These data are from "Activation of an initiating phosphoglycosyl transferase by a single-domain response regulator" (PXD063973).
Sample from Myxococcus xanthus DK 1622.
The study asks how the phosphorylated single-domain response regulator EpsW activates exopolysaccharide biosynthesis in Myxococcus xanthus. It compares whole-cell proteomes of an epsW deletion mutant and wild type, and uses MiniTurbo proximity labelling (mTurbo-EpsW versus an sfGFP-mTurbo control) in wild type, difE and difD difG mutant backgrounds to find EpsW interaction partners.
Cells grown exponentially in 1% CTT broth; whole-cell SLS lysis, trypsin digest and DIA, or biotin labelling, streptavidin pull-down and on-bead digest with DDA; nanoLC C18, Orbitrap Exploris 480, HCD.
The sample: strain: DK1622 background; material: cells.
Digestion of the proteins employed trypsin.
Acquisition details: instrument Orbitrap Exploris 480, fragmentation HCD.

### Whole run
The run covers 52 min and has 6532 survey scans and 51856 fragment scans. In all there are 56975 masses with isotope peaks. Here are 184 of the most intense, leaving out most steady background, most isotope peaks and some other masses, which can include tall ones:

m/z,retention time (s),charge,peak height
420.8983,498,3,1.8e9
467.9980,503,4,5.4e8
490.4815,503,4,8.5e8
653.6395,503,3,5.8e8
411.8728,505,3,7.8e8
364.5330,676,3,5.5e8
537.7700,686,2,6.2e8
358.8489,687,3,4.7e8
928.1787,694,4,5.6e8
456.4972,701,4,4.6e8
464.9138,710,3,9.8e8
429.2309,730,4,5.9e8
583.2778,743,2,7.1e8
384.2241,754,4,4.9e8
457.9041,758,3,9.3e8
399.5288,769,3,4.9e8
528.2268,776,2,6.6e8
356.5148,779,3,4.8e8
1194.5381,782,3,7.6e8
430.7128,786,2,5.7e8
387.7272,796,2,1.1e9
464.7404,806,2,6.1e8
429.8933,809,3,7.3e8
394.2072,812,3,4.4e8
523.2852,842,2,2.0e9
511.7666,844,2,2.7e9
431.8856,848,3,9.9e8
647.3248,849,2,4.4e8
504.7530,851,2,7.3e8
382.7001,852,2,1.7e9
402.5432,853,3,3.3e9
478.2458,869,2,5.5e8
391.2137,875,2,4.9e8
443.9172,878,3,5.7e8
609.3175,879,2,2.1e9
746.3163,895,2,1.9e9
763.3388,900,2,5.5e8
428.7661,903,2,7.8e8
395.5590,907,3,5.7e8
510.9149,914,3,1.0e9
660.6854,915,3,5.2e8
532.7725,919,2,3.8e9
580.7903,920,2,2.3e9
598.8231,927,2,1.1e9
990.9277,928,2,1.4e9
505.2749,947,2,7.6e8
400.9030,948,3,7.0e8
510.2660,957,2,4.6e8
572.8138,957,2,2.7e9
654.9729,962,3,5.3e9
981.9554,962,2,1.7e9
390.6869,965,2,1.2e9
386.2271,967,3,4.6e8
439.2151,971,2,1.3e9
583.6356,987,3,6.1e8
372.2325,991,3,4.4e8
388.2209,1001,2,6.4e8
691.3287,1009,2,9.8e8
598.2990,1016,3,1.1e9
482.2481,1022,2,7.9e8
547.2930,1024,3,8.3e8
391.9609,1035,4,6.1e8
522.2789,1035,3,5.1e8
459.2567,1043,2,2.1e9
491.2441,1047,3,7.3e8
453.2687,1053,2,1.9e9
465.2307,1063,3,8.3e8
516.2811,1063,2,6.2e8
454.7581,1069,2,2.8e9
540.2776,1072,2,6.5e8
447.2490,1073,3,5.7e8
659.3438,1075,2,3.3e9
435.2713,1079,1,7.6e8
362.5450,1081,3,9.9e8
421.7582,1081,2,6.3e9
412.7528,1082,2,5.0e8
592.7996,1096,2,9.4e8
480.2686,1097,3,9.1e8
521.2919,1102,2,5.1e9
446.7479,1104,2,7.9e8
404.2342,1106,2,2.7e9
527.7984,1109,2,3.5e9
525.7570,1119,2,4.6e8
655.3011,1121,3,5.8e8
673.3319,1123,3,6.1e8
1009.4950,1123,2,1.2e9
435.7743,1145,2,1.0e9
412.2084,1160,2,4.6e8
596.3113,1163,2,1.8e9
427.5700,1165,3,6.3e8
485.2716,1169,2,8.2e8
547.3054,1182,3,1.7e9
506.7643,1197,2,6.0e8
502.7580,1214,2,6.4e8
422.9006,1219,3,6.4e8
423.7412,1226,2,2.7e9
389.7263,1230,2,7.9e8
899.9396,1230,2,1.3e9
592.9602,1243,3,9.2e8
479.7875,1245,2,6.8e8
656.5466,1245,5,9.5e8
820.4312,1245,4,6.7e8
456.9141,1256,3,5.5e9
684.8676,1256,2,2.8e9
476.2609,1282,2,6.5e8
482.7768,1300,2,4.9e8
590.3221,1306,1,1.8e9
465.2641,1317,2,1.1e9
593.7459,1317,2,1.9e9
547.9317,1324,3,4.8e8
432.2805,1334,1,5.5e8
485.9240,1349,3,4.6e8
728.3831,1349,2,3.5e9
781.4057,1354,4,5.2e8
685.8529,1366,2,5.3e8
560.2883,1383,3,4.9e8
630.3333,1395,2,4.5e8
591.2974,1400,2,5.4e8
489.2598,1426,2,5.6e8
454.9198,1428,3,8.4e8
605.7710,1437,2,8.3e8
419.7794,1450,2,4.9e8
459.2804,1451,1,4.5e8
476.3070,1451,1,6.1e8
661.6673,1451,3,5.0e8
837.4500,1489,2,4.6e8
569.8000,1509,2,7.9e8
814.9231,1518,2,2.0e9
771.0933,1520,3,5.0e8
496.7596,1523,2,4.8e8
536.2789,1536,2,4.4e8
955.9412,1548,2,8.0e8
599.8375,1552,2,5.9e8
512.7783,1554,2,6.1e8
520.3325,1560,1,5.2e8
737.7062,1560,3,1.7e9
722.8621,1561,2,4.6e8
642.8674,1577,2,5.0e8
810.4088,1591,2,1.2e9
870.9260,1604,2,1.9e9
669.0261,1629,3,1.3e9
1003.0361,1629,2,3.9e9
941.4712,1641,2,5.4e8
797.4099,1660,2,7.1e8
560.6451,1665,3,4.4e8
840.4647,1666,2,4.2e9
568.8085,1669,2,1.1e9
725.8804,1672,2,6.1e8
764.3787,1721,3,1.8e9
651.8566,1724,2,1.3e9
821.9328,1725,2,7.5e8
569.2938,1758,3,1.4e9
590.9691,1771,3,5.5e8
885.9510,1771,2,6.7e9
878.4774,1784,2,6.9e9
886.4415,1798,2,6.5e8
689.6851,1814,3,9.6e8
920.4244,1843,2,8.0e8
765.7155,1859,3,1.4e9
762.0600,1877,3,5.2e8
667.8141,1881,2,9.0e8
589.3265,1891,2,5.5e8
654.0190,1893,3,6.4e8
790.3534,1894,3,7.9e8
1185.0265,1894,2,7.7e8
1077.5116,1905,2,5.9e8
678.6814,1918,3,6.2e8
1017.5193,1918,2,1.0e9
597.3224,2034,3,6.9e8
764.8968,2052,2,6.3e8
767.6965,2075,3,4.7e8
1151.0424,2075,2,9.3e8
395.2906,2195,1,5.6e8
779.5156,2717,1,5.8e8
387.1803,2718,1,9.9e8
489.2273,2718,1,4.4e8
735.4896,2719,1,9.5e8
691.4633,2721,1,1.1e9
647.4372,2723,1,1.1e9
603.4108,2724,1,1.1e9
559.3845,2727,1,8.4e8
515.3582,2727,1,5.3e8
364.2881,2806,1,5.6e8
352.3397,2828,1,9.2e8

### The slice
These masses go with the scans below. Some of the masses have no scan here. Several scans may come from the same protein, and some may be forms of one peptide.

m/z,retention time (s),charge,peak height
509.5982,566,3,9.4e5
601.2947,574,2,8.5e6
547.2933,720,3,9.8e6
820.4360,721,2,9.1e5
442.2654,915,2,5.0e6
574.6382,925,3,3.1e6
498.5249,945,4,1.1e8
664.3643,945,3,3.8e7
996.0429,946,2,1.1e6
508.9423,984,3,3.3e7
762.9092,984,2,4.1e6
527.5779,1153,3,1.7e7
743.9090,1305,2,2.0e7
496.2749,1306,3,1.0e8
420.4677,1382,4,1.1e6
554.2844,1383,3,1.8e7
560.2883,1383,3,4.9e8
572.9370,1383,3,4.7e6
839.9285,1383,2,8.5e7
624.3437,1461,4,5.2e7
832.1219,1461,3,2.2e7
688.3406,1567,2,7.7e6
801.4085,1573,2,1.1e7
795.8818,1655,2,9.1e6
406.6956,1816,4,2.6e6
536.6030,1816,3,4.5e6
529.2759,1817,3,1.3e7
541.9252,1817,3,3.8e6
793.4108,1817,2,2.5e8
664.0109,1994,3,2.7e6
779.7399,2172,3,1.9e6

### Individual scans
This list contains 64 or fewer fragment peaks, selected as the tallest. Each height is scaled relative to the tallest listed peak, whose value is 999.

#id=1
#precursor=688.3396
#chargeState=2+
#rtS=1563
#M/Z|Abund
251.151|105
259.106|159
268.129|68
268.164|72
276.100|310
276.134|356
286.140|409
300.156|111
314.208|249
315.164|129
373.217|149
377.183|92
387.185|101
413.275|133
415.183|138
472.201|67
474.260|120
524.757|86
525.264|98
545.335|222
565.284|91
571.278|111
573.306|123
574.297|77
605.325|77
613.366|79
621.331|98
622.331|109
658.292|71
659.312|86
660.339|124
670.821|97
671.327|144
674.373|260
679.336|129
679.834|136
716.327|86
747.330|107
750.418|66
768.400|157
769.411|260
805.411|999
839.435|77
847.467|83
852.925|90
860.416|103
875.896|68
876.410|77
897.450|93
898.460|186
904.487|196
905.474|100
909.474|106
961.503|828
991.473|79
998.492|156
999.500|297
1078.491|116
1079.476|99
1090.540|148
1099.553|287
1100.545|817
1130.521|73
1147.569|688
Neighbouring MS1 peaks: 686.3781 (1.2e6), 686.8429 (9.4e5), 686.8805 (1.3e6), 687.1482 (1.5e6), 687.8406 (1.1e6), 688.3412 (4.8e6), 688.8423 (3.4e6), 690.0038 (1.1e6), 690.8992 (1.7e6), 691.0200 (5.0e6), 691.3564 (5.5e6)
Suggested sequence: DLGEGVMEGELVK
How sure: very high, 99%
Marked peaks: b3-H2O = 268.129 | b3 = 286.140 | internal LGE = 300.156 | a4 = 387.185 | b4 = 415.183 | b5 = 472.201 | y5 = 545.335 | y11-H2O^2+ = 565.284 | b6 = 571.278 | y11^2+ = 574.297 | y6 = 674.373 | precursor-H2O^2+ = 679.336 | precursor-NH3^2+ = 679.834 | y7 = 805.411 | y8 = 904.487 | y9 = 961.503 | y10 = 1090.540 | b11 = 1130.521 | y11 = 1147.569

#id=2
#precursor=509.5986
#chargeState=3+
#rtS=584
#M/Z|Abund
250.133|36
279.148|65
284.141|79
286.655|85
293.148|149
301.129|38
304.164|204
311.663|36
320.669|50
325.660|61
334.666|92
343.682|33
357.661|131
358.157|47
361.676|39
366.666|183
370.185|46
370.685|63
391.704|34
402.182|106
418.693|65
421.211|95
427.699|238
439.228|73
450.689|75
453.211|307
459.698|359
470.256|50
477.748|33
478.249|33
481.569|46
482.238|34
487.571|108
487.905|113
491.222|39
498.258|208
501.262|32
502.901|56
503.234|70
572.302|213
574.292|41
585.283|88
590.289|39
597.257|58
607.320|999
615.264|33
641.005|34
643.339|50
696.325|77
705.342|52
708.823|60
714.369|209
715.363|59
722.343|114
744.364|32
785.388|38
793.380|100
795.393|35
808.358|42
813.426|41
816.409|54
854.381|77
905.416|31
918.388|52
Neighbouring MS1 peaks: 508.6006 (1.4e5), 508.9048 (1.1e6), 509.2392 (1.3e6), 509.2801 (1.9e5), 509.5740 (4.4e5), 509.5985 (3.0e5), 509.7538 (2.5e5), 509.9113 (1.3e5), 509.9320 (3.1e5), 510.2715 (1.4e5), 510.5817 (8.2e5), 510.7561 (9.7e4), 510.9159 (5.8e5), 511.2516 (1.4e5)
Suggested sequence: EGGEKNVVAAPAEQK
How sure: low, 55%
Marked peaks: y5^2+ = 286.655 | b10^2+ = 478.249 | y5 = 572.302 | b6-H2O = 597.257 | b6 = 615.264 | y6 = 643.339 | b7-H2O = 696.325 | y7 = 714.369 | b8-H2O = 795.393 | b8 = 813.426

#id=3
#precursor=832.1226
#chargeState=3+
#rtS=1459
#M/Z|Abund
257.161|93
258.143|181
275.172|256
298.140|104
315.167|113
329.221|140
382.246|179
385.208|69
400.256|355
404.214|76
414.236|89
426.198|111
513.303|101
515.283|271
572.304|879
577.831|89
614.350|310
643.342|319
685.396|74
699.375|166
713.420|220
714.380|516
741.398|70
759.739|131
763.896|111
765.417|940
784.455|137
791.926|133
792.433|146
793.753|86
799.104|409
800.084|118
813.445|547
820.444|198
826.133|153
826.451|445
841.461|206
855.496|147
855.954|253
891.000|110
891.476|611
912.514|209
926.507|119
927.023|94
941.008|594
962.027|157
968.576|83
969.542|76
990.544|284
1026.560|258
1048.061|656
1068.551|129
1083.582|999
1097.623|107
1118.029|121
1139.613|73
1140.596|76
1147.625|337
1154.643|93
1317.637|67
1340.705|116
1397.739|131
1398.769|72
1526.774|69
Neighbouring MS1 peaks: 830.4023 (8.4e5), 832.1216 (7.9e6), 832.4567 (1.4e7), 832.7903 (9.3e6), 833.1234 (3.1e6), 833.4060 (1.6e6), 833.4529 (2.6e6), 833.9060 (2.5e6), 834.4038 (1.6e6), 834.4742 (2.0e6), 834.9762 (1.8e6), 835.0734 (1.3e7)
Suggested sequence: VTKADVVAALEGGEKNVVAAPAEQK
How sure: very high, 99%
Marked peaks: y2-H2O = 257.161 | b5^2+ = 258.143 | y2 = 275.172 | internal PAE = 298.140 | internal KAD = 315.167 | b3 = 329.221 | b4-H2O = 382.246 | internal ADVV = 385.208 | b4 = 400.256 | y3 = 404.214 | internal KADV = 414.236 | internal PAEQ = 426.198 | b5 = 515.283 | y5 = 572.304 | b12^2+ = 577.831 | b6 = 614.350 | y6 = 643.342 | y14^2+ = 699.375 | b7 = 713.420 | y7 = 714.380 | y15^2+ = 763.896 | y23^3+ = 765.417 | b8 = 784.455 | b16^2+ = 791.926 | b16^2+ isotope = 792.433 | y24^3+ = 799.104 | y8 = 813.445 | y16^2+ = 820.444 | precursor-NH3^3+ = 826.451 | b17^2+ = 841.461 | b9 = 855.496 | y17^2+ = 855.954 | b18^2+ = 891.000 | y18^2+ = 891.476 | y9 = 912.514 | b19^2+ = 926.507 | y19^2+ = 941.008 | b20^2+ = 962.027 | b10 = 968.576 | y20^2+ = 990.544 | y10 = 1026.560 | y21^2+ = 1048.061 | y22^2+ = 1083.582 | b11 = 1097.623 | y23^2+ = 1147.625 | b12 = 1154.643 | b14 = 1340.705 | y14 = 1397.739 | y15 = 1526.774

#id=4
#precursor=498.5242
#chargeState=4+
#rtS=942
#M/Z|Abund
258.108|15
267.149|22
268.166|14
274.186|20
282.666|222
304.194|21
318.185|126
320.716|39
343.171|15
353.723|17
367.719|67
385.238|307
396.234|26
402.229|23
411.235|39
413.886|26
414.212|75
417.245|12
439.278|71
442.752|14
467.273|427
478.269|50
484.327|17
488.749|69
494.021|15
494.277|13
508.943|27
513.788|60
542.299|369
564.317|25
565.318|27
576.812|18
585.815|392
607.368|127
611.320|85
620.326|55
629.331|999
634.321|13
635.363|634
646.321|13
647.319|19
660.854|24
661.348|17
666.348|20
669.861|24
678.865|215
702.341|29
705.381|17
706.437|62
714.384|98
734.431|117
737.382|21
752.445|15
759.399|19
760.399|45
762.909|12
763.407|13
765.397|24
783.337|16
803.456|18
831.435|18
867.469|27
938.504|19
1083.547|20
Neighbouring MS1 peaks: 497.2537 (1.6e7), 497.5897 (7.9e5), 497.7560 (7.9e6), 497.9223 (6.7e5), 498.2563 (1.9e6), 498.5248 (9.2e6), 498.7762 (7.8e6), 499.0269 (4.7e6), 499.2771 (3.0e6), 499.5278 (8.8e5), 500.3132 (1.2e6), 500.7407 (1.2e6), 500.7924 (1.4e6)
Suggested sequence: ARPAAPAVSSGAADERVPLR
How sure: very high, 99%
Marked peaks: internal AAD = 258.108 | internal PAV = 268.166 | b6^2+ = 282.666 | b7^2+ = 318.185 | y5^2+ = 320.716 | b8^2+ = 367.719 | y6^2+ = 385.238 | b4 = 396.234 | b9-H2O^2+ = 402.229 | b9^2+ = 411.235 | a5 = 439.278 | y7^2+ = 442.752 | b5 = 467.273 | y8^2+ = 478.269 | y4 = 484.327 | precursor-H2O^4+ = 494.021 | y15^3+ = 508.943 | y9^2+ = 513.788 | y10^2+ = 542.299 | y11-H2O^2+ = 576.812 | y11^2+ = 585.815 | a7 = 607.368 | y12-H2O^2+ = 620.326 | y12^2+ = 629.331 | b7 = 635.363 | y13-H2O^2+ = 669.861 | y13^2+ = 678.865 | y14-H2O^2+ = 705.381 | a8 = 706.437 | y14^2+ = 714.384 | b8 = 734.431 | y6-NH3 = 752.445 | y15^2+ = 762.909 | y15^2+ isotope = 763.407 | b9-H2O = 803.456 | y7-NH3 = 867.469 | y8-NH3 = 938.504

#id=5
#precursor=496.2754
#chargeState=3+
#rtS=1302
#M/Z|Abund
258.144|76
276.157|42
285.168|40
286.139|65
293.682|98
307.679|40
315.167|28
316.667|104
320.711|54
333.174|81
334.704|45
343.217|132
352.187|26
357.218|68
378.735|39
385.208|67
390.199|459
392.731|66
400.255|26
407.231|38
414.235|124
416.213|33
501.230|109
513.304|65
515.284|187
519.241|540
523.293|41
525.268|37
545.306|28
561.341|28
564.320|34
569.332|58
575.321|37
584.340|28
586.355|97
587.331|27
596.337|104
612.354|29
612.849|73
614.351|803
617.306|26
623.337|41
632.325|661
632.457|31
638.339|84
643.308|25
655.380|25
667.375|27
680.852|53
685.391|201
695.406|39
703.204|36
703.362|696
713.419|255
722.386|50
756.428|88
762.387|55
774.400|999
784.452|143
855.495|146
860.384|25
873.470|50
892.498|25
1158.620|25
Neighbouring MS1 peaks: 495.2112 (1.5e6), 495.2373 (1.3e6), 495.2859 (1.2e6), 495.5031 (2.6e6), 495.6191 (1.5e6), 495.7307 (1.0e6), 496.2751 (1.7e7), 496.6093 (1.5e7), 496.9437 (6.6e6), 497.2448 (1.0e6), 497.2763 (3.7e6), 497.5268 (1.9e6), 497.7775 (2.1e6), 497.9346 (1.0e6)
Compared with scan 3, the neutral mass is about 1007.54 Da lighter. The peaks in common include that scan's b4, b5, b5^2+, b6, b7, b8 and b9. Shifted by that mass, divided by the ion's charge: scan 3's y14 to 390.199 (y4 here), y15 to 519.241 (y5 here), y16^2+ to 316.667 (y6^2+ here), y17^2+ to 352.187 (y7^2+ here).
Suggested sequence: VTKADVVAALEGGEK
How sure: very high, 99%
Marked peaks: b5^2+ = 258.144 | y2 = 276.157 | internal ADV = 286.139 | b6^2+ = 307.679 | y3-H2O = 315.167 | y6^2+ = 316.667 | y3 = 333.174 | y7^2+ = 352.187 | b7^2+ = 357.218 | internal ADVV = 385.208 | y4 = 390.199 | b8^2+ = 392.731 | b4 = 400.255 | internal KADV = 414.235 | internal TKAD = 416.213 | y5-H2O = 501.230 | b5 = 515.284 | y5 = 519.241 | a6 = 586.355 | b6-H2O = 596.337 | b6 = 614.351 | y6 = 632.325 | b7-H2O = 695.406 | y7 = 703.362 | b7 = 713.419 | y8 = 774.400 | b8 = 784.452 | b9 = 855.495 | y9 = 873.470

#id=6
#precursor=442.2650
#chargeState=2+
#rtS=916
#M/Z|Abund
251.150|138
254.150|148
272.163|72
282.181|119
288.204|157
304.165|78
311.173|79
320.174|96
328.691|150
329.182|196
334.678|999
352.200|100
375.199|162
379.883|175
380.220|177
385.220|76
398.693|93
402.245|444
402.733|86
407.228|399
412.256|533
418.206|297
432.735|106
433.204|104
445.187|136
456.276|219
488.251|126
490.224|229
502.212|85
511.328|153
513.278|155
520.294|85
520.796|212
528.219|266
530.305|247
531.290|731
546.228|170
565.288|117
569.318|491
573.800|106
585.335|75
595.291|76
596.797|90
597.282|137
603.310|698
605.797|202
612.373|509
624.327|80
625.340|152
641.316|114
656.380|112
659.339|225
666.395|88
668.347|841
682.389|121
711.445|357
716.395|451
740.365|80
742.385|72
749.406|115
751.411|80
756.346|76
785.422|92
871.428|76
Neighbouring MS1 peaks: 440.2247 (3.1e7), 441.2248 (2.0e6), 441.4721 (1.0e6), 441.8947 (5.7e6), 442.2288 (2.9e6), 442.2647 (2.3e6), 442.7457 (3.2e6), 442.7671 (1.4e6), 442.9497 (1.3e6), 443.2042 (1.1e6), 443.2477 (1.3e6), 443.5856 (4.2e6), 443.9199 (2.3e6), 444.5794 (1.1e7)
Suggested sequence: ATVTVPAPK
How sure: high, 90%
Marked peaks: b3-H2O = 254.150 | b3 = 272.163 | y4 = 412.256 | y5 = 511.328 | y6 = 612.373 | y7 = 711.445

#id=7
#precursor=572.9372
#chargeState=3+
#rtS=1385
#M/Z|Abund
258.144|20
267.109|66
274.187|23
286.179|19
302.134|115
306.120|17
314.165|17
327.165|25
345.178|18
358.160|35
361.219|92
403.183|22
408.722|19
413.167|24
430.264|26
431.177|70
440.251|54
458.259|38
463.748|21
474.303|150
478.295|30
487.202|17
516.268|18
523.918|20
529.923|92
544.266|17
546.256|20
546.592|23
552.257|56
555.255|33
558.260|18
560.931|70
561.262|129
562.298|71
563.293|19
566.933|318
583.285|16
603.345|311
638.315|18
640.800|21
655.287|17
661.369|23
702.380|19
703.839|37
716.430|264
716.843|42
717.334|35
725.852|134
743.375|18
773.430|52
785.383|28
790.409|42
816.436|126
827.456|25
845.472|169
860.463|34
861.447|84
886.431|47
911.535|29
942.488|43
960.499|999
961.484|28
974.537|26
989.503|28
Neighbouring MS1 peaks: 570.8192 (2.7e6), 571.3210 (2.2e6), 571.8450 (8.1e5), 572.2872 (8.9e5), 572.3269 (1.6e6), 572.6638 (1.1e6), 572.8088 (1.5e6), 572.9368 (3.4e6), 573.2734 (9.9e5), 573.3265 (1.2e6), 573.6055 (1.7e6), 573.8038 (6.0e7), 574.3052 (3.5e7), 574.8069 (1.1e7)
Suggested sequence: no confident match

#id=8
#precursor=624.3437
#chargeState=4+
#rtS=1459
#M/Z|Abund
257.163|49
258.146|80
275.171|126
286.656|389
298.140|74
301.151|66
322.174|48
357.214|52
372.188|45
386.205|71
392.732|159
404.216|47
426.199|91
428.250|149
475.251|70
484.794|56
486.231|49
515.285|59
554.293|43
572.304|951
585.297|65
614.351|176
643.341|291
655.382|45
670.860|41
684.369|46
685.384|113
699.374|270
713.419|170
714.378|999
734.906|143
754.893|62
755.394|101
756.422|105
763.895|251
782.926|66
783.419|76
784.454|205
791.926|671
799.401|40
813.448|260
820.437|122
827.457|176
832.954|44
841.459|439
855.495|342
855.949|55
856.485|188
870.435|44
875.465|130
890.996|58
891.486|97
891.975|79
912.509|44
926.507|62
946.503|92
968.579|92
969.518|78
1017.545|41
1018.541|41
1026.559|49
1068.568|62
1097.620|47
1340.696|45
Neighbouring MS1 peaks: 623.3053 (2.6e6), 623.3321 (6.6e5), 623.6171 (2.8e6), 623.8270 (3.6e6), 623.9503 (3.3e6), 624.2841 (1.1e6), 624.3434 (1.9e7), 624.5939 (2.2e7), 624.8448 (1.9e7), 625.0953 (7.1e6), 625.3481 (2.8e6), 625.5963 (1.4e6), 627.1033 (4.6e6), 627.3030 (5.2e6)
The same neutral mass as scan 3, in a different charge state and at about the same time. Shared peaks include that scan's y7, y8, y9, y10, y14^2+, y15^2+, y16^2+ and y17^2+.
Suggested sequence: VTKADVVAALEGGEKNVVAAPAEQK
How sure: very high, 99%
Marked peaks: y2-H2O = 257.163 | b5^2+ = 258.146 | y2 = 275.171 | y5^2+ = 286.656 | internal PAE = 298.140 | y6^2+ = 322.174 | b7^2+ = 357.214 | internal EKN = 372.188 | y3-H2O = 386.205 | b8^2+ = 392.732 | y3 = 404.216 | internal PAEQ = 426.199 | b9^2+ = 428.250 | y4 = 475.251 | b10^2+ = 484.794 | b5 = 515.285 | y5-H2O = 554.293 | y5 = 572.304 | b6 = 614.351 | y6 = 643.341 | b14^2+ = 670.860 | y14^2+ = 699.374 | b7 = 713.419 | y7 = 714.378 | b15^2+ = 734.906 | y15-H2O^2+ = 754.893 | y15-H2O^2+ isotope = 755.394 | y15^2+ = 763.895 | b16-H2O^2+ = 782.926 | b24^3+ = 783.419 | b8 = 784.454 | b16^2+ = 791.926 | y8 = 813.448 | y16^2+ = 820.437 | b17-NH3^2+ = 832.954 | b17^2+ = 841.459 | b9 = 855.495 | y17^2+ = 855.949 | b18^2+ = 890.996 | y9 = 912.509 | b19^2+ = 926.507 | b10 = 968.579 | y10 = 1026.559 | b11 = 1097.620 | b14 = 1340.696

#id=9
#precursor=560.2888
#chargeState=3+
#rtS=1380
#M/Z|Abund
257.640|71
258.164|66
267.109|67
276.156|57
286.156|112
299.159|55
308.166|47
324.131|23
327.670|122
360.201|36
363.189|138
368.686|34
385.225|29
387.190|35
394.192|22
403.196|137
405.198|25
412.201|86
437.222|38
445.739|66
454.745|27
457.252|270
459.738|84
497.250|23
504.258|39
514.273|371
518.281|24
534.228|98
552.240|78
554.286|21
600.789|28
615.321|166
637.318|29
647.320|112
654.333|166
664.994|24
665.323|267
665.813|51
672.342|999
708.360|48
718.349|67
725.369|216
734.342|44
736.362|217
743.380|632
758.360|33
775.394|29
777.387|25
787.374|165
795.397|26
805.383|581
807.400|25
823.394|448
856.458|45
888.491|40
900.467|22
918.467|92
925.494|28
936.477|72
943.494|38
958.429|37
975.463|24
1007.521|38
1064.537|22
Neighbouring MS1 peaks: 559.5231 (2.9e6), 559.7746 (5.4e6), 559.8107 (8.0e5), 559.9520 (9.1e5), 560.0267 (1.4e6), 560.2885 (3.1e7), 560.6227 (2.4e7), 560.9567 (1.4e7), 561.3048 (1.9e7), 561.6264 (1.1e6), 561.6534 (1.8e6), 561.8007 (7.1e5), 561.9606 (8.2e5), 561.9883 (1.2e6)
Suggested sequence: EHGLDLASIAGTGPQGR
How sure: very high, 99%
Marked peaks: y5^2+ = 257.640 | b2 = 267.109 | y6-H2O^2+ = 299.159 | y6^2+ = 308.166 | b3 = 324.131 | y7-H2O^2+ = 327.670 | y3 = 360.201 | y8-H2O^2+ = 363.189 | b7^2+ = 368.686 | internal DLAS = 387.190 | b8-H2O^2+ = 403.196 | b8^2+ = 412.201 | y4 = 457.252 | b9-H2O^2+ = 459.738 | y5-NH3 = 497.250 | b10^2+ = 504.258 | y5 = 514.273 | b5-H2O = 534.228 | b5 = 552.240 | precursor-H2O^3+ = 554.286 | y6 = 615.321 | b6-H2O = 647.320 | y7-H2O = 654.333 | b6 = 665.323 | y7 = 672.342 | b7-H2O = 718.349 | y8-H2O = 725.369 | b7 = 736.362 | y8 = 743.380 | a8 = 795.397 | b8-H2O = 805.383 | b8 = 823.394 | y9 = 856.458 | b9-H2O = 918.467 | y10-H2O = 925.494 | b9 = 936.477 | y10 = 943.494 | b10 = 1007.521 | b11 = 1064.537

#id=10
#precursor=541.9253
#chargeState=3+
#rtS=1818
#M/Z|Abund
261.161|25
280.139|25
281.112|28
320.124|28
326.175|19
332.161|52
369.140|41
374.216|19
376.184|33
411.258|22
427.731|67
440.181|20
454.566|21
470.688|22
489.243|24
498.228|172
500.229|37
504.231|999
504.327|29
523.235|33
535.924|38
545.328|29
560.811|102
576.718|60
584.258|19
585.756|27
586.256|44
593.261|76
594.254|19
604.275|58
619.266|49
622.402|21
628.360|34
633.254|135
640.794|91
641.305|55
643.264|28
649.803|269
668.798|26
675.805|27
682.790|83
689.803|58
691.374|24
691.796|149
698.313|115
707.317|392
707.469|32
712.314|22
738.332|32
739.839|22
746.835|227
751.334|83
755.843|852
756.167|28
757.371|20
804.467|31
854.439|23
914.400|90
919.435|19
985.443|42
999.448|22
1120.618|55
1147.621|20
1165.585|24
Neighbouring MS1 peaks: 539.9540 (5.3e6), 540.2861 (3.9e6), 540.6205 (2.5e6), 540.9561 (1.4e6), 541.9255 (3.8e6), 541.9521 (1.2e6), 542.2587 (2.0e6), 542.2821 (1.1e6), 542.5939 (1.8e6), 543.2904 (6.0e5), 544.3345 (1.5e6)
Suggested sequence: LPDLGEGVMEGELVK with a calcium ion in place of two protons (+37.947 Da) (unlocalised)
How sure: high, 90%
Marked peaks: b3 = 326.175 | y9^2+ = 500.229 | y14^3+ = 504.231 | precursor-H2O^3+ = 535.924 | y5 = 545.328 | y11-H2O^2+ = 584.258 | y11^2+ = 593.261 | y12-H2O^2+ = 640.794 | y12^2+ = 649.803 | y13-H2O^2+ = 698.313 | y13^2+ = 707.317 | y6 = 712.314 | y14-H2O^2+ = 746.835 | y14^2+ = 755.843 | y9 = 999.448

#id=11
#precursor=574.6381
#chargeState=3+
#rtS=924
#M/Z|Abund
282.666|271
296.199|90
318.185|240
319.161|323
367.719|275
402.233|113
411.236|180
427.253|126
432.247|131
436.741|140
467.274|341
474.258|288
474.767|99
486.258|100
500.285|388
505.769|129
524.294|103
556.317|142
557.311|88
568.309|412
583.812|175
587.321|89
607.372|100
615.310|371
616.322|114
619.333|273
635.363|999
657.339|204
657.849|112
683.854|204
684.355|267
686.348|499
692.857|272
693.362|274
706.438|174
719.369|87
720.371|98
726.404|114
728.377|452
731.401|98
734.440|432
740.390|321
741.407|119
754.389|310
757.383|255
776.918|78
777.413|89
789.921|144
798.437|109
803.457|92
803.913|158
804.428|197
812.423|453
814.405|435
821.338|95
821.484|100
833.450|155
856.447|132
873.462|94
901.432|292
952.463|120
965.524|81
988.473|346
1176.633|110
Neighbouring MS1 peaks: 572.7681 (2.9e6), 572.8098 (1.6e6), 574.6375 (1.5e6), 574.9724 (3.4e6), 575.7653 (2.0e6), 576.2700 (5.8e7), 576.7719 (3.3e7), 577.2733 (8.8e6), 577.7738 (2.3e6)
Compared with scan 4, this peptide measures about 269.18 Da lighter. Shared peaks include that scan's b5, b6^2+, b7, b7^2+, b8, b8^2+ and b9^2+.
Suggested sequence: ARPAAPAVSSGAADERVP
How sure: very high, 99%
Marked peaks: b6^2+ = 282.666 | b7^2+ = 318.185 | b8^2+ = 367.719 | b9-H2O^2+ = 402.233 | b9^2+ = 411.236 | b5 = 467.274 | b11-H2O^2+ = 474.258 | y4 = 500.285 | a7 = 607.372 | y5 = 615.310 | b7 = 635.363 | y6 = 686.348 | a8 = 706.438 | b8 = 734.440 | b16^2+ = 754.389 | y7 = 757.383 | b9-H2O = 803.457 | b17^2+ = 803.913 | b9-NH3 = 804.428 | y8 = 814.405 | y9 = 901.432 | b11 = 965.524 | y10 = 988.473

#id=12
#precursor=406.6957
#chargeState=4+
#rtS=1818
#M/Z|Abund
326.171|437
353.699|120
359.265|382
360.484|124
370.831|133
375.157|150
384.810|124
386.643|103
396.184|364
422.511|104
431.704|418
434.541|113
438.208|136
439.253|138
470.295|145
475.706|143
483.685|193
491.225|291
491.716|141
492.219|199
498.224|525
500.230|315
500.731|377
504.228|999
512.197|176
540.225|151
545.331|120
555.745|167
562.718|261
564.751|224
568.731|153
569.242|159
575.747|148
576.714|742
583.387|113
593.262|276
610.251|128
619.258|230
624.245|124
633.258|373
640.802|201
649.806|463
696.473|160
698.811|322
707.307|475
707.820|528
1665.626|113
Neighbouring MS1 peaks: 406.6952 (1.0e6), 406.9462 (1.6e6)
The same neutral mass as scan 10, at another charge and at about the same time. Shared peaks include that scan's b3, y5, y9^2+, y11^2+, y12^2+ and y13^2+.
Suggested sequence: LPDLGEGVMEGELVK and a calcium ion in place of two protons (+37.947 Da), position not fixed by the fragments
How sure: high, 90%
Marked peaks: b3 = 326.171 | y3 = 359.265 | b4 = 439.253 | y4-H2O = 470.295 | y9-H2O^2+ = 491.225 | y9-NH3^2+ = 491.716 | y9^2+ = 500.230 | y9^2+ isotope = 500.731 | y5 = 545.331 | y10-H2O^2+ = 555.745 | y10^2+ = 564.751 | y11^2+ = 593.262 | y12-H2O^2+ = 640.802 | y12^2+ = 649.806 | y13-NH3^2+ = 698.811 | y13^2+ = 707.307

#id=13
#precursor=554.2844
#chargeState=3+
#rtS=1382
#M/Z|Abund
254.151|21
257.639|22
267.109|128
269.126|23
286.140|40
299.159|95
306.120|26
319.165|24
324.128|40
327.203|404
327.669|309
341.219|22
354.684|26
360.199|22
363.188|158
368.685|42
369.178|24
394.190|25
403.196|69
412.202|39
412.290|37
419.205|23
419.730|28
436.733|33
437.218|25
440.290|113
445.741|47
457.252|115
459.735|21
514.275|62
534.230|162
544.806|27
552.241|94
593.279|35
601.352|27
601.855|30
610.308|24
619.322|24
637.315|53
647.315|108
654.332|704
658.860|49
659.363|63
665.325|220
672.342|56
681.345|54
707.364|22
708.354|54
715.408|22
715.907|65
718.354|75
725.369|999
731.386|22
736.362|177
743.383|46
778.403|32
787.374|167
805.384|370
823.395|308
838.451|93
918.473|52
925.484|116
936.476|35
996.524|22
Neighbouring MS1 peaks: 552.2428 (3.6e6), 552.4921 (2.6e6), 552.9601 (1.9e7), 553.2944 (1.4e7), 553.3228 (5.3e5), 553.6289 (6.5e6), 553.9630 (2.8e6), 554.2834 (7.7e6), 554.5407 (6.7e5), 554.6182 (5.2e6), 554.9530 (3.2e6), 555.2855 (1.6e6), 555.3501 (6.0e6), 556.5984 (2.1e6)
Relative to scan 9, this peptide measures about 18.01 Da lighter. The peaks in common include that scan's b7^2+, b8, b8^2+, b9, y3, y4, y5 and y5^2+. Moved by the same mass, divided by the ion's charge: that scan's y6^2+ to 299.159, y7 to 654.332, y8 to 725.369, y9 to 838.451, y10 to 925.484.
Suggested sequence: EHGLDLASIAGT[Dehydrated]GPQGR
How sure: high, 90%
Marked peaks: y5^2+ = 257.639 | b2 = 267.109 | internal AGT[Dehydrated]G = 269.126 | internal GLD = 286.140 | y6^2+ = 299.159 | b3-H2O = 306.120 | b3 = 324.128 | y7^2+ = 327.669 | y3 = 360.199 | y8^2+ = 363.188 | b7^2+ = 368.685 | b8-H2O^2+ = 403.196 | b8^2+ = 412.202 | b4-H2O = 419.205 | y9^2+ = 419.730 | b4 = 437.218 | y4 = 457.252 | b9-H2O^2+ = 459.735 | y5 = 514.275 | b5-H2O = 534.230 | b5 = 552.241 | b6-H2O = 647.315 | y7 = 654.332 | b6 = 665.325 | y8-H2O = 707.364 | b7-H2O = 718.354 | y8 = 725.369 | b7 = 736.362 | b8-H2O = 805.384 | b8 = 823.395 | y9 = 838.451 | b9-H2O = 918.473 | y10 = 925.484 | b9 = 936.476 | y11 = 996.524

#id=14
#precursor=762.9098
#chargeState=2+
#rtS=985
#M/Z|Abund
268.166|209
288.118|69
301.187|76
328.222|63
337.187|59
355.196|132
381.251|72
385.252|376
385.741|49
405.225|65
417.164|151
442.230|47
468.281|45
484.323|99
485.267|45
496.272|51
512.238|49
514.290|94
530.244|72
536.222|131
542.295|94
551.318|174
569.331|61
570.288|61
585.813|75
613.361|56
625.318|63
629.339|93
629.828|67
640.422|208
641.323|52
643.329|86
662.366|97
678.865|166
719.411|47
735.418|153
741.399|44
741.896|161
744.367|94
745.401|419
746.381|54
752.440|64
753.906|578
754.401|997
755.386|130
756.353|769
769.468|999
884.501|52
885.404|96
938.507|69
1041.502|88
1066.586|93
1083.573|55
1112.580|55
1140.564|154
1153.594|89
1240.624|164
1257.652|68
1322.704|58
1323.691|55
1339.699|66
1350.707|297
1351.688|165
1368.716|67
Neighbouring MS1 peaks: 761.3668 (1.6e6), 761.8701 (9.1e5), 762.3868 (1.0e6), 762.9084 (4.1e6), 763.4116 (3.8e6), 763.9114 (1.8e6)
Relative to scan 4, the neutral mass is about 466.26 Da lighter. Recurring here: scan 4's y4, y10^2+, y11^2+, y12^2+ and y13^2+. Moved by the same mass: that scan's b8 to 268.166 (b3 here).
Suggested sequence: PAVSSGAADERVPLR
How sure: very high, 99%
Marked peaks: b3 = 268.166 | b4-H2O = 337.187 | b4 = 355.196 | y3 = 385.252 | b5 = 442.230 | y4 = 484.323 | b11-H2O^2+ = 512.238 | y10^2+ = 542.295 | b7 = 570.288 | y11^2+ = 585.813 | y12^2+ = 629.339 | y5 = 640.422 | b8 = 641.323 | y13^2+ = 678.865 | y6-NH3 = 752.440 | precursor-H2O^2+ = 753.906 | precursor-NH3^2+ = 754.401 | b9 = 756.353 | y6 = 769.468 | y7 = 884.501 | b10 = 885.404 | y8-NH3 = 938.507 | b11 = 1041.502 | y10 = 1083.573 | b12 = 1140.564 | y11-NH3 = 1153.594 | y12-NH3 = 1240.624 | y12 = 1257.652 | a14 = 1322.704 | y13-NH3 = 1339.699 | b14 = 1350.707

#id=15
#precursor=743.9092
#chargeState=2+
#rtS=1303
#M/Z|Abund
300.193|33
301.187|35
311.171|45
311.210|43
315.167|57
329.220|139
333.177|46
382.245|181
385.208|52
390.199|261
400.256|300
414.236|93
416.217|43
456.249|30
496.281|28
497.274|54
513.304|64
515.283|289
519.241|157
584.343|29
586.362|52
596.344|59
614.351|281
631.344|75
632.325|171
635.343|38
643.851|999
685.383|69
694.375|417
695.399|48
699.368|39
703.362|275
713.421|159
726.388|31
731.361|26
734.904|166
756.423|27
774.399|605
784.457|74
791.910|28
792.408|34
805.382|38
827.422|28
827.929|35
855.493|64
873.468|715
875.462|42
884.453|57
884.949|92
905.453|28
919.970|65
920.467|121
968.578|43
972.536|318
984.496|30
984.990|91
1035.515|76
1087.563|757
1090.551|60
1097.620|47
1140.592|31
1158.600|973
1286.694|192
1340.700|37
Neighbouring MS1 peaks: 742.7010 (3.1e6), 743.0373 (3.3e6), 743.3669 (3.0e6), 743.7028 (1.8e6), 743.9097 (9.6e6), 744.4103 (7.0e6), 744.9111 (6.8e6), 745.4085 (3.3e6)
The same neutral mass as scan 5, in a different charge state and at about the same time. The peaks in common include that scan's b9, y3, y4, y5, y6, y7, y8 and y9.
Suggested sequence: VTKADVVAALEGGEK
How sure: very high, 99%
Marked peaks: internal TKA = 301.187 | b3-H2O = 311.210 | y3-H2O = 315.167 | b3 = 329.220 | y3 = 333.177 | b4-H2O = 382.245 | internal ADVV = 385.208 | y4 = 390.199 | b4 = 400.256 | internal KADV = 414.236 | internal TKAD = 416.217 | b5-H2O = 497.274 | b5 = 515.283 | y5 = 519.241 | b6-H2O = 596.344 | b6 = 614.351 | y6 = 632.325 | y13-NH3^2+ = 635.343 | y13^2+ = 643.851 | y14^2+ = 694.375 | y7 = 703.362 | b7 = 713.421 | precursor-H2O^2+ = 734.904 | y8 = 774.399 | b8 = 784.457 | b9 = 855.493 | y9 = 873.468 | b10 = 968.578 | y10 = 972.536 | y11 = 1087.563 | b11 = 1097.620 | y12-H2O = 1140.592 | y12 = 1158.600 | y13 = 1286.694 | b14 = 1340.700

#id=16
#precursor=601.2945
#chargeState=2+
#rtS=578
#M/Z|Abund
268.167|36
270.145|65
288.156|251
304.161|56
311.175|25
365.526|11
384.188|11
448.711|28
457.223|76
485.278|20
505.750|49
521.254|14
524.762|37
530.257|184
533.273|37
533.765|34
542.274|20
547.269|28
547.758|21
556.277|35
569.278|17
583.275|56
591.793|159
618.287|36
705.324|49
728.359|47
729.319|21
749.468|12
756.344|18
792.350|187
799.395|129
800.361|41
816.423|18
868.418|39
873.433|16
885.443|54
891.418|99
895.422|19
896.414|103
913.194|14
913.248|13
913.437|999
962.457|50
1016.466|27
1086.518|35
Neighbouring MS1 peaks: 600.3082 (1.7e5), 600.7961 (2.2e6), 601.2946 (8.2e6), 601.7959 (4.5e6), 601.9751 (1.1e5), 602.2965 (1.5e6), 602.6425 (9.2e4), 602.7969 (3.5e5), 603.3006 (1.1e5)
Suggested sequence: AAPAVSSGAADER
How sure: very high, 99%
Marked peaks: internal PAV = 268.167 | y2 = 304.161 | b4 = 311.175 | y11-H2O^2+ = 521.254 | y11^2+ = 530.257 | y6 = 618.287 | y7 = 705.324 | y8 = 792.350 | y9 = 891.418 | y10 = 962.457

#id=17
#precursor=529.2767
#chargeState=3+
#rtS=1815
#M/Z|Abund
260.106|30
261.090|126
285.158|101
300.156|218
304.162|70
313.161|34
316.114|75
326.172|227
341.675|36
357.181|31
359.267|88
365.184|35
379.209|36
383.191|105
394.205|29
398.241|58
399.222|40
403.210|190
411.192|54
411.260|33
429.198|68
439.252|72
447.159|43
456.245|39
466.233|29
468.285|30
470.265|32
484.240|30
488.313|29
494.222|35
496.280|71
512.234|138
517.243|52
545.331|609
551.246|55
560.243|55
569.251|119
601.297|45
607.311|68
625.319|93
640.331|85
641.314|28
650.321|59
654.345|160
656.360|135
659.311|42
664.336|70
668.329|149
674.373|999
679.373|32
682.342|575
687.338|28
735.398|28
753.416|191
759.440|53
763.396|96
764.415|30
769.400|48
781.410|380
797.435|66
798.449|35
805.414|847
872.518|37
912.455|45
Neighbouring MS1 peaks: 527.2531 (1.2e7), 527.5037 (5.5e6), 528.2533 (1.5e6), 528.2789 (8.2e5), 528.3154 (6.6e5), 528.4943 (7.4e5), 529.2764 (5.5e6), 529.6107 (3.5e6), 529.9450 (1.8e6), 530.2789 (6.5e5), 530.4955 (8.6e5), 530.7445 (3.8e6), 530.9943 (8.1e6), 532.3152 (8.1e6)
Relative to scan 12, this peptide measures about 37.95 Da lighter. Shared peaks include that scan's b3, b4, y3 and y5.
Suggested sequence: LPDLGEGVMEGELVK
How sure: high, 95%
Marked peaks: internal ME = 261.090 | internal LGE = 300.156 | internal EGE = 316.114 | b3 = 326.172 | y3 = 359.267 | internal PDLG = 383.191 | y7-H2O^2+ = 394.205 | internal GELV = 399.222 | y7^2+ = 403.210 | a4 = 411.260 | internal EGEL = 429.198 | b4 = 439.252 | a5 = 468.285 | y4 = 488.313 | b5 = 496.280 | internal PDLGE = 512.234 | y5 = 545.331 | b6-H2O = 607.311 | b6 = 625.319 | a7 = 654.345 | y6-H2O = 656.360 | b7-H2O = 664.336 | y6 = 674.373 | b7 = 682.342 | a8 = 753.416 | b8-H2O = 763.396 | b8 = 781.410 | y7 = 805.414 | b9 = 912.455

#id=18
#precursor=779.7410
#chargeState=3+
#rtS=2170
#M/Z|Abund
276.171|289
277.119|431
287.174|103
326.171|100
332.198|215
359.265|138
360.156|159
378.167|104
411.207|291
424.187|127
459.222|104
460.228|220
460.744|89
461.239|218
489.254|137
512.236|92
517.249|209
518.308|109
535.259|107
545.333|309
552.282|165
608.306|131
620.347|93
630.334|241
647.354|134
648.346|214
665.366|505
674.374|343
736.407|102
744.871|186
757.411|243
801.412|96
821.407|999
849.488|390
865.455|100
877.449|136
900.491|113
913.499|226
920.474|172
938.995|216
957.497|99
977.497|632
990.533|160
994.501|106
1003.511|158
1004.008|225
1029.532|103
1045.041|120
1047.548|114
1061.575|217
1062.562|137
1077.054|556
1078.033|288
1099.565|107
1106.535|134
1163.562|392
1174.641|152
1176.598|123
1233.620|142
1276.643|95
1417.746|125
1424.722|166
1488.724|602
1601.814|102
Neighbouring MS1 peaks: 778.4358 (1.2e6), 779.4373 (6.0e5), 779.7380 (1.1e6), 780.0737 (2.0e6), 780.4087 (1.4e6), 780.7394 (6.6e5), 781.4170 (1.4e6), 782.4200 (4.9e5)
Against scan 17, this peptide measures about 751.39 Da heavier. Shared peaks include that scan's y3, y5 and y6.
Suggested sequence: AIFEFKLPDLGEGVM[Oxidation]EGELVK
How sure: very high, 99%
Marked peaks: internal FK = 276.171 | internal FE = 277.119 | internal LPD = 326.171 | b3 = 332.198 | y3 = 359.265 | y7^2+ = 411.207 | internal FEF = 424.187 | y8^2+ = 460.744 | b4 = 461.239 | y9^2+ = 489.254 | internal PDLGE = 512.236 | y5 = 545.333 | internal FEFK = 552.282 | b5 = 608.306 | y6 = 674.374 | b6 = 736.407 | y14^2+ = 744.871 | y7-CH4SO = 757.411 | y15^2+ = 801.412 | y7 = 821.407 | b7 = 849.488 | y16^2+ = 865.455 | y9-CH4SO = 913.499 | y8 = 920.474 | y17^2+ = 938.995 | y9 = 977.497 | y18-H2O^2+ = 994.501 | y18^2+ = 1003.511 | y18^2+ isotope = 1004.008 | y19-CH4SO^2+ = 1045.041 | b9 = 1061.575 | y19^2+ = 1077.054 | y11-CH4SO = 1099.565 | y10 = 1106.535 | y11 = 1163.562 | b10 = 1174.641 | y12 = 1276.643 | b13 = 1417.746 | y14-CH4SO = 1424.722 | y14 = 1488.724 | y15 = 1601.814

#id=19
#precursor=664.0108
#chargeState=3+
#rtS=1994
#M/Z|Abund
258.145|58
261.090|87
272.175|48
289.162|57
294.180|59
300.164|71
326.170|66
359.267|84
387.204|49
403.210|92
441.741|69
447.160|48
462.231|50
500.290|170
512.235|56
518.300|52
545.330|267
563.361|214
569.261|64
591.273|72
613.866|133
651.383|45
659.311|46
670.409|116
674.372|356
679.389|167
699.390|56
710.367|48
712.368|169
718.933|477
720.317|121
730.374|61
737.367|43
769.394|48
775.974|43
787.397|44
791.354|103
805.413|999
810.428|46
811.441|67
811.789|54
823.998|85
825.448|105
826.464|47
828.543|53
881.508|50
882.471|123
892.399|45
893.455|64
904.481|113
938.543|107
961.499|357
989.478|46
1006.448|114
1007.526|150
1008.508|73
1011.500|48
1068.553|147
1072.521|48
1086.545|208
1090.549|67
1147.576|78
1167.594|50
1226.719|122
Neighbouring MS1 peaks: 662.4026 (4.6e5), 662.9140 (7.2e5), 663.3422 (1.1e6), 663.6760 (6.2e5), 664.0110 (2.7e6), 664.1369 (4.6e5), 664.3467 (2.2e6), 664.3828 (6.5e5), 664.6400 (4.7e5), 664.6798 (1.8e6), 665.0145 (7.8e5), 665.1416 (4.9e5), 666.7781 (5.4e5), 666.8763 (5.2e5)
Compared with scan 17, the neutral mass is about 404.20 Da heavier. Recurring here: that scan's y3, y5, y6, y7 and y7^2+. Shifted by that mass: scan 17's b3 to 730.374 (b6 here), b7 to 1086.545 (b10 here).
Suggested sequence: EFKLPDLGEGVMEGELVK
How sure: very high, 99%
Marked peaks: internal ME = 261.090 | internal LPD = 326.170 | y3 = 359.267 | b3-H2O = 387.204 | y7^2+ = 403.210 | b8-H2O^2+ = 441.741 | b4-H2O = 500.290 | internal PDLGE = 512.235 | b4 = 518.300 | y5 = 545.330 | internal PDLGEG = 569.261 | y6 = 674.372 | b6-H2O = 712.368 | b6 = 730.374 | y7-H2O = 787.397 | y7 = 805.413 | b7-H2O = 825.448 | b8-H2O = 882.471 | y8 = 904.481 | y9 = 961.499 | b9-H2O = 1011.500 | b10-H2O = 1068.553 | y10-H2O = 1072.521 | b10 = 1086.545 | y10 = 1090.549 | y11 = 1147.576 | b11-H2O = 1167.594

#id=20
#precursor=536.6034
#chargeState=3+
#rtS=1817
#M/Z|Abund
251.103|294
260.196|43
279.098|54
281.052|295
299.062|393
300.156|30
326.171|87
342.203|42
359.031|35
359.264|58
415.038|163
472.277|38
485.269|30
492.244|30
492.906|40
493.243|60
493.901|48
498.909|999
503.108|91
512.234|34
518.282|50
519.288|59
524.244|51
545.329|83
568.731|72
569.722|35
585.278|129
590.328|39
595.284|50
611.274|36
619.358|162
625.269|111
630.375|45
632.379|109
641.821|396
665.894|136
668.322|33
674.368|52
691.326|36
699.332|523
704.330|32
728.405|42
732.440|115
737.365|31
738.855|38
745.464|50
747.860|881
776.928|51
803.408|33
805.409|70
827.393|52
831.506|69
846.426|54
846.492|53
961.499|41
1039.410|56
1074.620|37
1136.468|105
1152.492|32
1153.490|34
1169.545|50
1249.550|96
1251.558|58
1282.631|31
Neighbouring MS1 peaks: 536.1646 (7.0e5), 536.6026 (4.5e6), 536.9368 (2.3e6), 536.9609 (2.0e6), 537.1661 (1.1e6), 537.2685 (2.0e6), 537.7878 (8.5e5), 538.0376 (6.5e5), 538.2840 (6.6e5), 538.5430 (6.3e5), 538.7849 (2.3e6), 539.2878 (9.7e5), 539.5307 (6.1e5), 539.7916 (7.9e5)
Suggested sequence: unknown

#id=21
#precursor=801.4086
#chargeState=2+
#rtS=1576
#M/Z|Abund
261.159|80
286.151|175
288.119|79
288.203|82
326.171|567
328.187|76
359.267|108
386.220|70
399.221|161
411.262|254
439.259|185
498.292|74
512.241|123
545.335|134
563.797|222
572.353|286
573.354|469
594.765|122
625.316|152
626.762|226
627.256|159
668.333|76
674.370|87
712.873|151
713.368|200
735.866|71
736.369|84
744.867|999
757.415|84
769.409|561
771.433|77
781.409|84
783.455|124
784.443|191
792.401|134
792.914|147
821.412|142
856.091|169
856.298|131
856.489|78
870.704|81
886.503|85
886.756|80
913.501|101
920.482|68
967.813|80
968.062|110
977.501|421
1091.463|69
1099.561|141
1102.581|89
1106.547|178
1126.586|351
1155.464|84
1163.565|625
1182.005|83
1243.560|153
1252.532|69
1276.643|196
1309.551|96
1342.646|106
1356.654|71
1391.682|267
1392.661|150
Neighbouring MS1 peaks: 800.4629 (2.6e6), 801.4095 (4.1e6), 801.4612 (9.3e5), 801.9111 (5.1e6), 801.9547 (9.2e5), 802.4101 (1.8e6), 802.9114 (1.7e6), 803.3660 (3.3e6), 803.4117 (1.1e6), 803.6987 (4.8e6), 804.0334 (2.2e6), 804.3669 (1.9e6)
Relative to scan 17, the neutral mass is about 15.99 Da heavier. The peaks in common include scan 17's b3, b4, b6, b8, y3, y5 and y6. Moved by the same mass: scan 17's y7 to 821.412.
Suggested sequence: LPDLGEGVM[Oxidation]EGELVK
How sure: very high, 99%
Marked peaks: b3 = 326.171 | y3 = 359.267 | a4 = 411.262 | b4 = 439.259 | internal PDLGE = 512.241 | y5 = 545.335 | b6 = 625.316 | y6 = 674.370 | y14-CH4SO^2+ = 712.873 | y14-H2O^2+ = 735.866 | y14-H2O^2+ isotope = 736.369 | y14^2+ = 744.867 | y7-CH4SO = 757.415 | precursor-CH4SO^2+ = 769.409 | b8 = 781.409 | precursor-H2O^2+ = 792.401 | y7 = 821.412 | y9-CH4SO = 913.501 | y8 = 920.482 | y9 = 977.501 | y10 = 1106.547 | y11 = 1163.565 | b12 = 1243.560 | y12 = 1276.643 | b13 = 1356.654 | y13 = 1391.682

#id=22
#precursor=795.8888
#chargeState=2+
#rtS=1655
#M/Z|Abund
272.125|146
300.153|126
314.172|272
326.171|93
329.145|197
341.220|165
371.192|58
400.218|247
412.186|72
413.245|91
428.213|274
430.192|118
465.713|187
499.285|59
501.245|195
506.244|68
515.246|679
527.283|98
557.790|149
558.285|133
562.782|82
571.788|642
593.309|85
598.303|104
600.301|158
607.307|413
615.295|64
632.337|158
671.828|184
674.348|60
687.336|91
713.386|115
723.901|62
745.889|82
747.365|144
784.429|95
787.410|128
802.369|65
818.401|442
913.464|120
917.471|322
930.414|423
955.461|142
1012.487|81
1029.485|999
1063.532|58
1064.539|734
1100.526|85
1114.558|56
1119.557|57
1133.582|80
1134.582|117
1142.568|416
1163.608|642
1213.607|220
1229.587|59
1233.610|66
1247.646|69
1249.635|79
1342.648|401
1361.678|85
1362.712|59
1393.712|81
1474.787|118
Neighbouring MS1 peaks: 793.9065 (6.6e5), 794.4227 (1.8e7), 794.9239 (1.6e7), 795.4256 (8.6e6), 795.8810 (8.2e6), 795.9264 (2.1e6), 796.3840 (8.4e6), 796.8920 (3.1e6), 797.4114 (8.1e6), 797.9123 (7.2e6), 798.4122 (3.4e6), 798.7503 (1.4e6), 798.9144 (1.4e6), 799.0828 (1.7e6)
Suggested sequence: AGDSVKEDQVLAEVM
How sure: very high, 99%
Marked peaks: internal AEV = 300.153 | internal LAE = 314.172 | internal QVL = 341.220 | b5-H2O = 412.186 | b5 = 430.192 | b9^2+ = 465.713 | b10-H2O^2+ = 506.244 | b10^2+ = 515.246 | b6 = 558.285 | b11-H2O^2+ = 562.782 | b11^2+ = 571.788 | b12-H2O^2+ = 598.303 | b12^2+ = 607.307 | b13^2+ = 671.828 | y12^2+ = 674.348 | b7 = 687.336 | b9 = 930.414 | b10 = 1029.485 | b11 = 1142.568 | b12 = 1213.607 | b13 = 1342.648

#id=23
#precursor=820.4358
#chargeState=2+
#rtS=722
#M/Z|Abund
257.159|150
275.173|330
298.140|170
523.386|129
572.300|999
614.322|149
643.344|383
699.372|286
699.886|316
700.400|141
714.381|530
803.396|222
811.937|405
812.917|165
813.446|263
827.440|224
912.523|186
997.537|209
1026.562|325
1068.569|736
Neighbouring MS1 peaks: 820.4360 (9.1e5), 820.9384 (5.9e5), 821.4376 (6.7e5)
Relative to scan 8, the neutral mass is about 854.49 Da lighter. Shared peaks include that scan's y2, y5, y6, y7, y8, y9, y10 and y14^2+.
Suggested sequence: LEGGEKNVVAAPAEQK
How sure: very high, 99%
Marked peaks: y2 = 275.173 | internal PAE = 298.140 | y5 = 572.300 | b6 = 614.322 | y6 = 643.344 | y14^2+ = 699.372 | y7 = 714.381 | precursor-NH3^2+ = 811.937 | y8 = 813.446 | b8 = 827.440 | y9 = 912.523 | b10 = 997.537 | y10 = 1026.562 | b11 = 1068.569

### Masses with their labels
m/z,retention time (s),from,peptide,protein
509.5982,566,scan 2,EGGEKNVVAAPAEQK (uncertain),"Dihydrolipoamide acetyltransferase component of pyruvate dehydrogenase complex (Q1D4N1), if the peptide is right"
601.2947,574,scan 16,AAPAVSSGAADER,Dihydrolipoamide acetyltransferase component of pyruvate dehydrogenase complex (Q1D4N1)
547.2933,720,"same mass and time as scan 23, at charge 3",LEGGEKNVVAAPAEQK,Dihydrolipoamide acetyltransferase component of pyruvate dehydrogenase complex (Q1D4N1)
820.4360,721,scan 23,LEGGEKNVVAAPAEQK,Dihydrolipoamide acetyltransferase component of pyruvate dehydrogenase complex (Q1D4N1)
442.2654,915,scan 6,ATVTVPAPK,Dihydrolipoamide acetyltransferase component of pyruvate dehydrogenase complex (Q1D4N1)
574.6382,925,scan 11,ARPAAPAVSSGAADERVP,Dihydrolipoamide acetyltransferase component of pyruvate dehydrogenase complex (Q1D4N1)
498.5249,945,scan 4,ARPAAPAVSSGAADERVPLR,Dihydrolipoamide acetyltransferase component of pyruvate dehydrogenase complex (Q1D4N1)
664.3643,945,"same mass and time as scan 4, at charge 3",ARPAAPAVSSGAADERVPLR,Dihydrolipoamide acetyltransferase component of pyruvate dehydrogenase complex (Q1D4N1)
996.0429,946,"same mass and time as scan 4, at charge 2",ARPAAPAVSSGAADERVPLR,Dihydrolipoamide acetyltransferase component of pyruvate dehydrogenase complex (Q1D4N1)
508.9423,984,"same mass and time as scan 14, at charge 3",PAVSSGAADERVPLR,Dihydrolipoamide acetyltransferase component of pyruvate dehydrogenase complex (Q1D4N1)
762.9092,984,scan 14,PAVSSGAADERVPLR,Dihydrolipoamide acetyltransferase component of pyruvate dehydrogenase complex (Q1D4N1)
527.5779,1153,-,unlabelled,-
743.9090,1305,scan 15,VTKADVVAALEGGEK,Dihydrolipoamide acetyltransferase component of pyruvate dehydrogenase complex (Q1D4N1)
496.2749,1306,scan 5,VTKADVVAALEGGEK,Dihydrolipoamide acetyltransferase component of pyruvate dehydrogenase complex (Q1D4N1)
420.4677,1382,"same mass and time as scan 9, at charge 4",EHGLDLASIAGTGPQGR,Dihydrolipoamide acetyltransferase component of pyruvate dehydrogenase complex (Q1D4N1)
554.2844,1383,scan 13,EHGLDLASIAGT[Dehydrated]GPQGR,Dihydrolipoamide acetyltransferase component of pyruvate dehydrogenase complex (Q1D4N1)
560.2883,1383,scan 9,EHGLDLASIAGTGPQGR,Dihydrolipoamide acetyltransferase component of pyruvate dehydrogenase complex (Q1D4N1)
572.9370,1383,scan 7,unlabelled,-
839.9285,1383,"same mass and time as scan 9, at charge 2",EHGLDLASIAGTGPQGR,Dihydrolipoamide acetyltransferase component of pyruvate dehydrogenase complex (Q1D4N1)
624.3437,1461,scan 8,VTKADVVAALEGGEKNVVAAPAEQK,Dihydrolipoamide acetyltransferase component of pyruvate dehydrogenase complex (Q1D4N1)
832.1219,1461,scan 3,VTKADVVAALEGGEKNVVAAPAEQK,Dihydrolipoamide acetyltransferase component of pyruvate dehydrogenase complex (Q1D4N1)
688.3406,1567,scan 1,DLGEGVMEGELVK,Dihydrolipoamide acetyltransferase component of pyruvate dehydrogenase complex (Q1D4N1)
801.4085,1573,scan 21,LPDLGEGVM[Oxidation]EGELVK,Dihydrolipoamide acetyltransferase component of pyruvate dehydrogenase complex (Q1D4N1)
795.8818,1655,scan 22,AGDSVKEDQVLAEVM,Dihydrolipoamide acetyltransferase component of pyruvate dehydrogenase complex (Q1D4N1)
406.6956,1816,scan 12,"LPDLGEGVMEGELVK, carrying a calcium ion in place of two protons (+37.947 Da) at an undetermined site",Dihydrolipoamide acetyltransferase component of pyruvate dehydrogenase complex (Q1D4N1)
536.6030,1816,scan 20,unlabelled,-
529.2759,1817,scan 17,LPDLGEGVMEGELVK,Dihydrolipoamide acetyltransferase component of pyruvate dehydrogenase complex (Q1D4N1)
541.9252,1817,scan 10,LPDLGEGVMEGELVK with a calcium ion in place of two protons (+37.947 Da); the site is not settled,Dihydrolipoamide acetyltransferase component of pyruvate dehydrogenase complex (Q1D4N1)
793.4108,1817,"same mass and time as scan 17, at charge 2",LPDLGEGVMEGELVK,Dihydrolipoamide acetyltransferase component of pyruvate dehydrogenase complex (Q1D4N1)
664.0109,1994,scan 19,EFKLPDLGEGVMEGELVK,Dihydrolipoamide acetyltransferase component of pyruvate dehydrogenase complex (Q1D4N1)
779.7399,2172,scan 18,AIFEFKLPDLGEGVM[Oxidation]EGELVK,Dihydrolipoamide acetyltransferase component of pyruvate dehydrogenase complex (Q1D4N1)

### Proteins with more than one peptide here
- Scans 1, 3, 4, 5, 6, 8, 9, 10, 11, 12, 13, 14, 15, 16, 17, 18, 19, 21, 22 and 23: 14 peptides of Dihydrolipoamide acetyltransferase component of pyruvate dehydrogenase complex (MXAN_4217, Q1D4N1). These scans cover residues 2-22, 27-41, 45-53 and 128-189 of its 416 residues. Scan 2 may belong here too.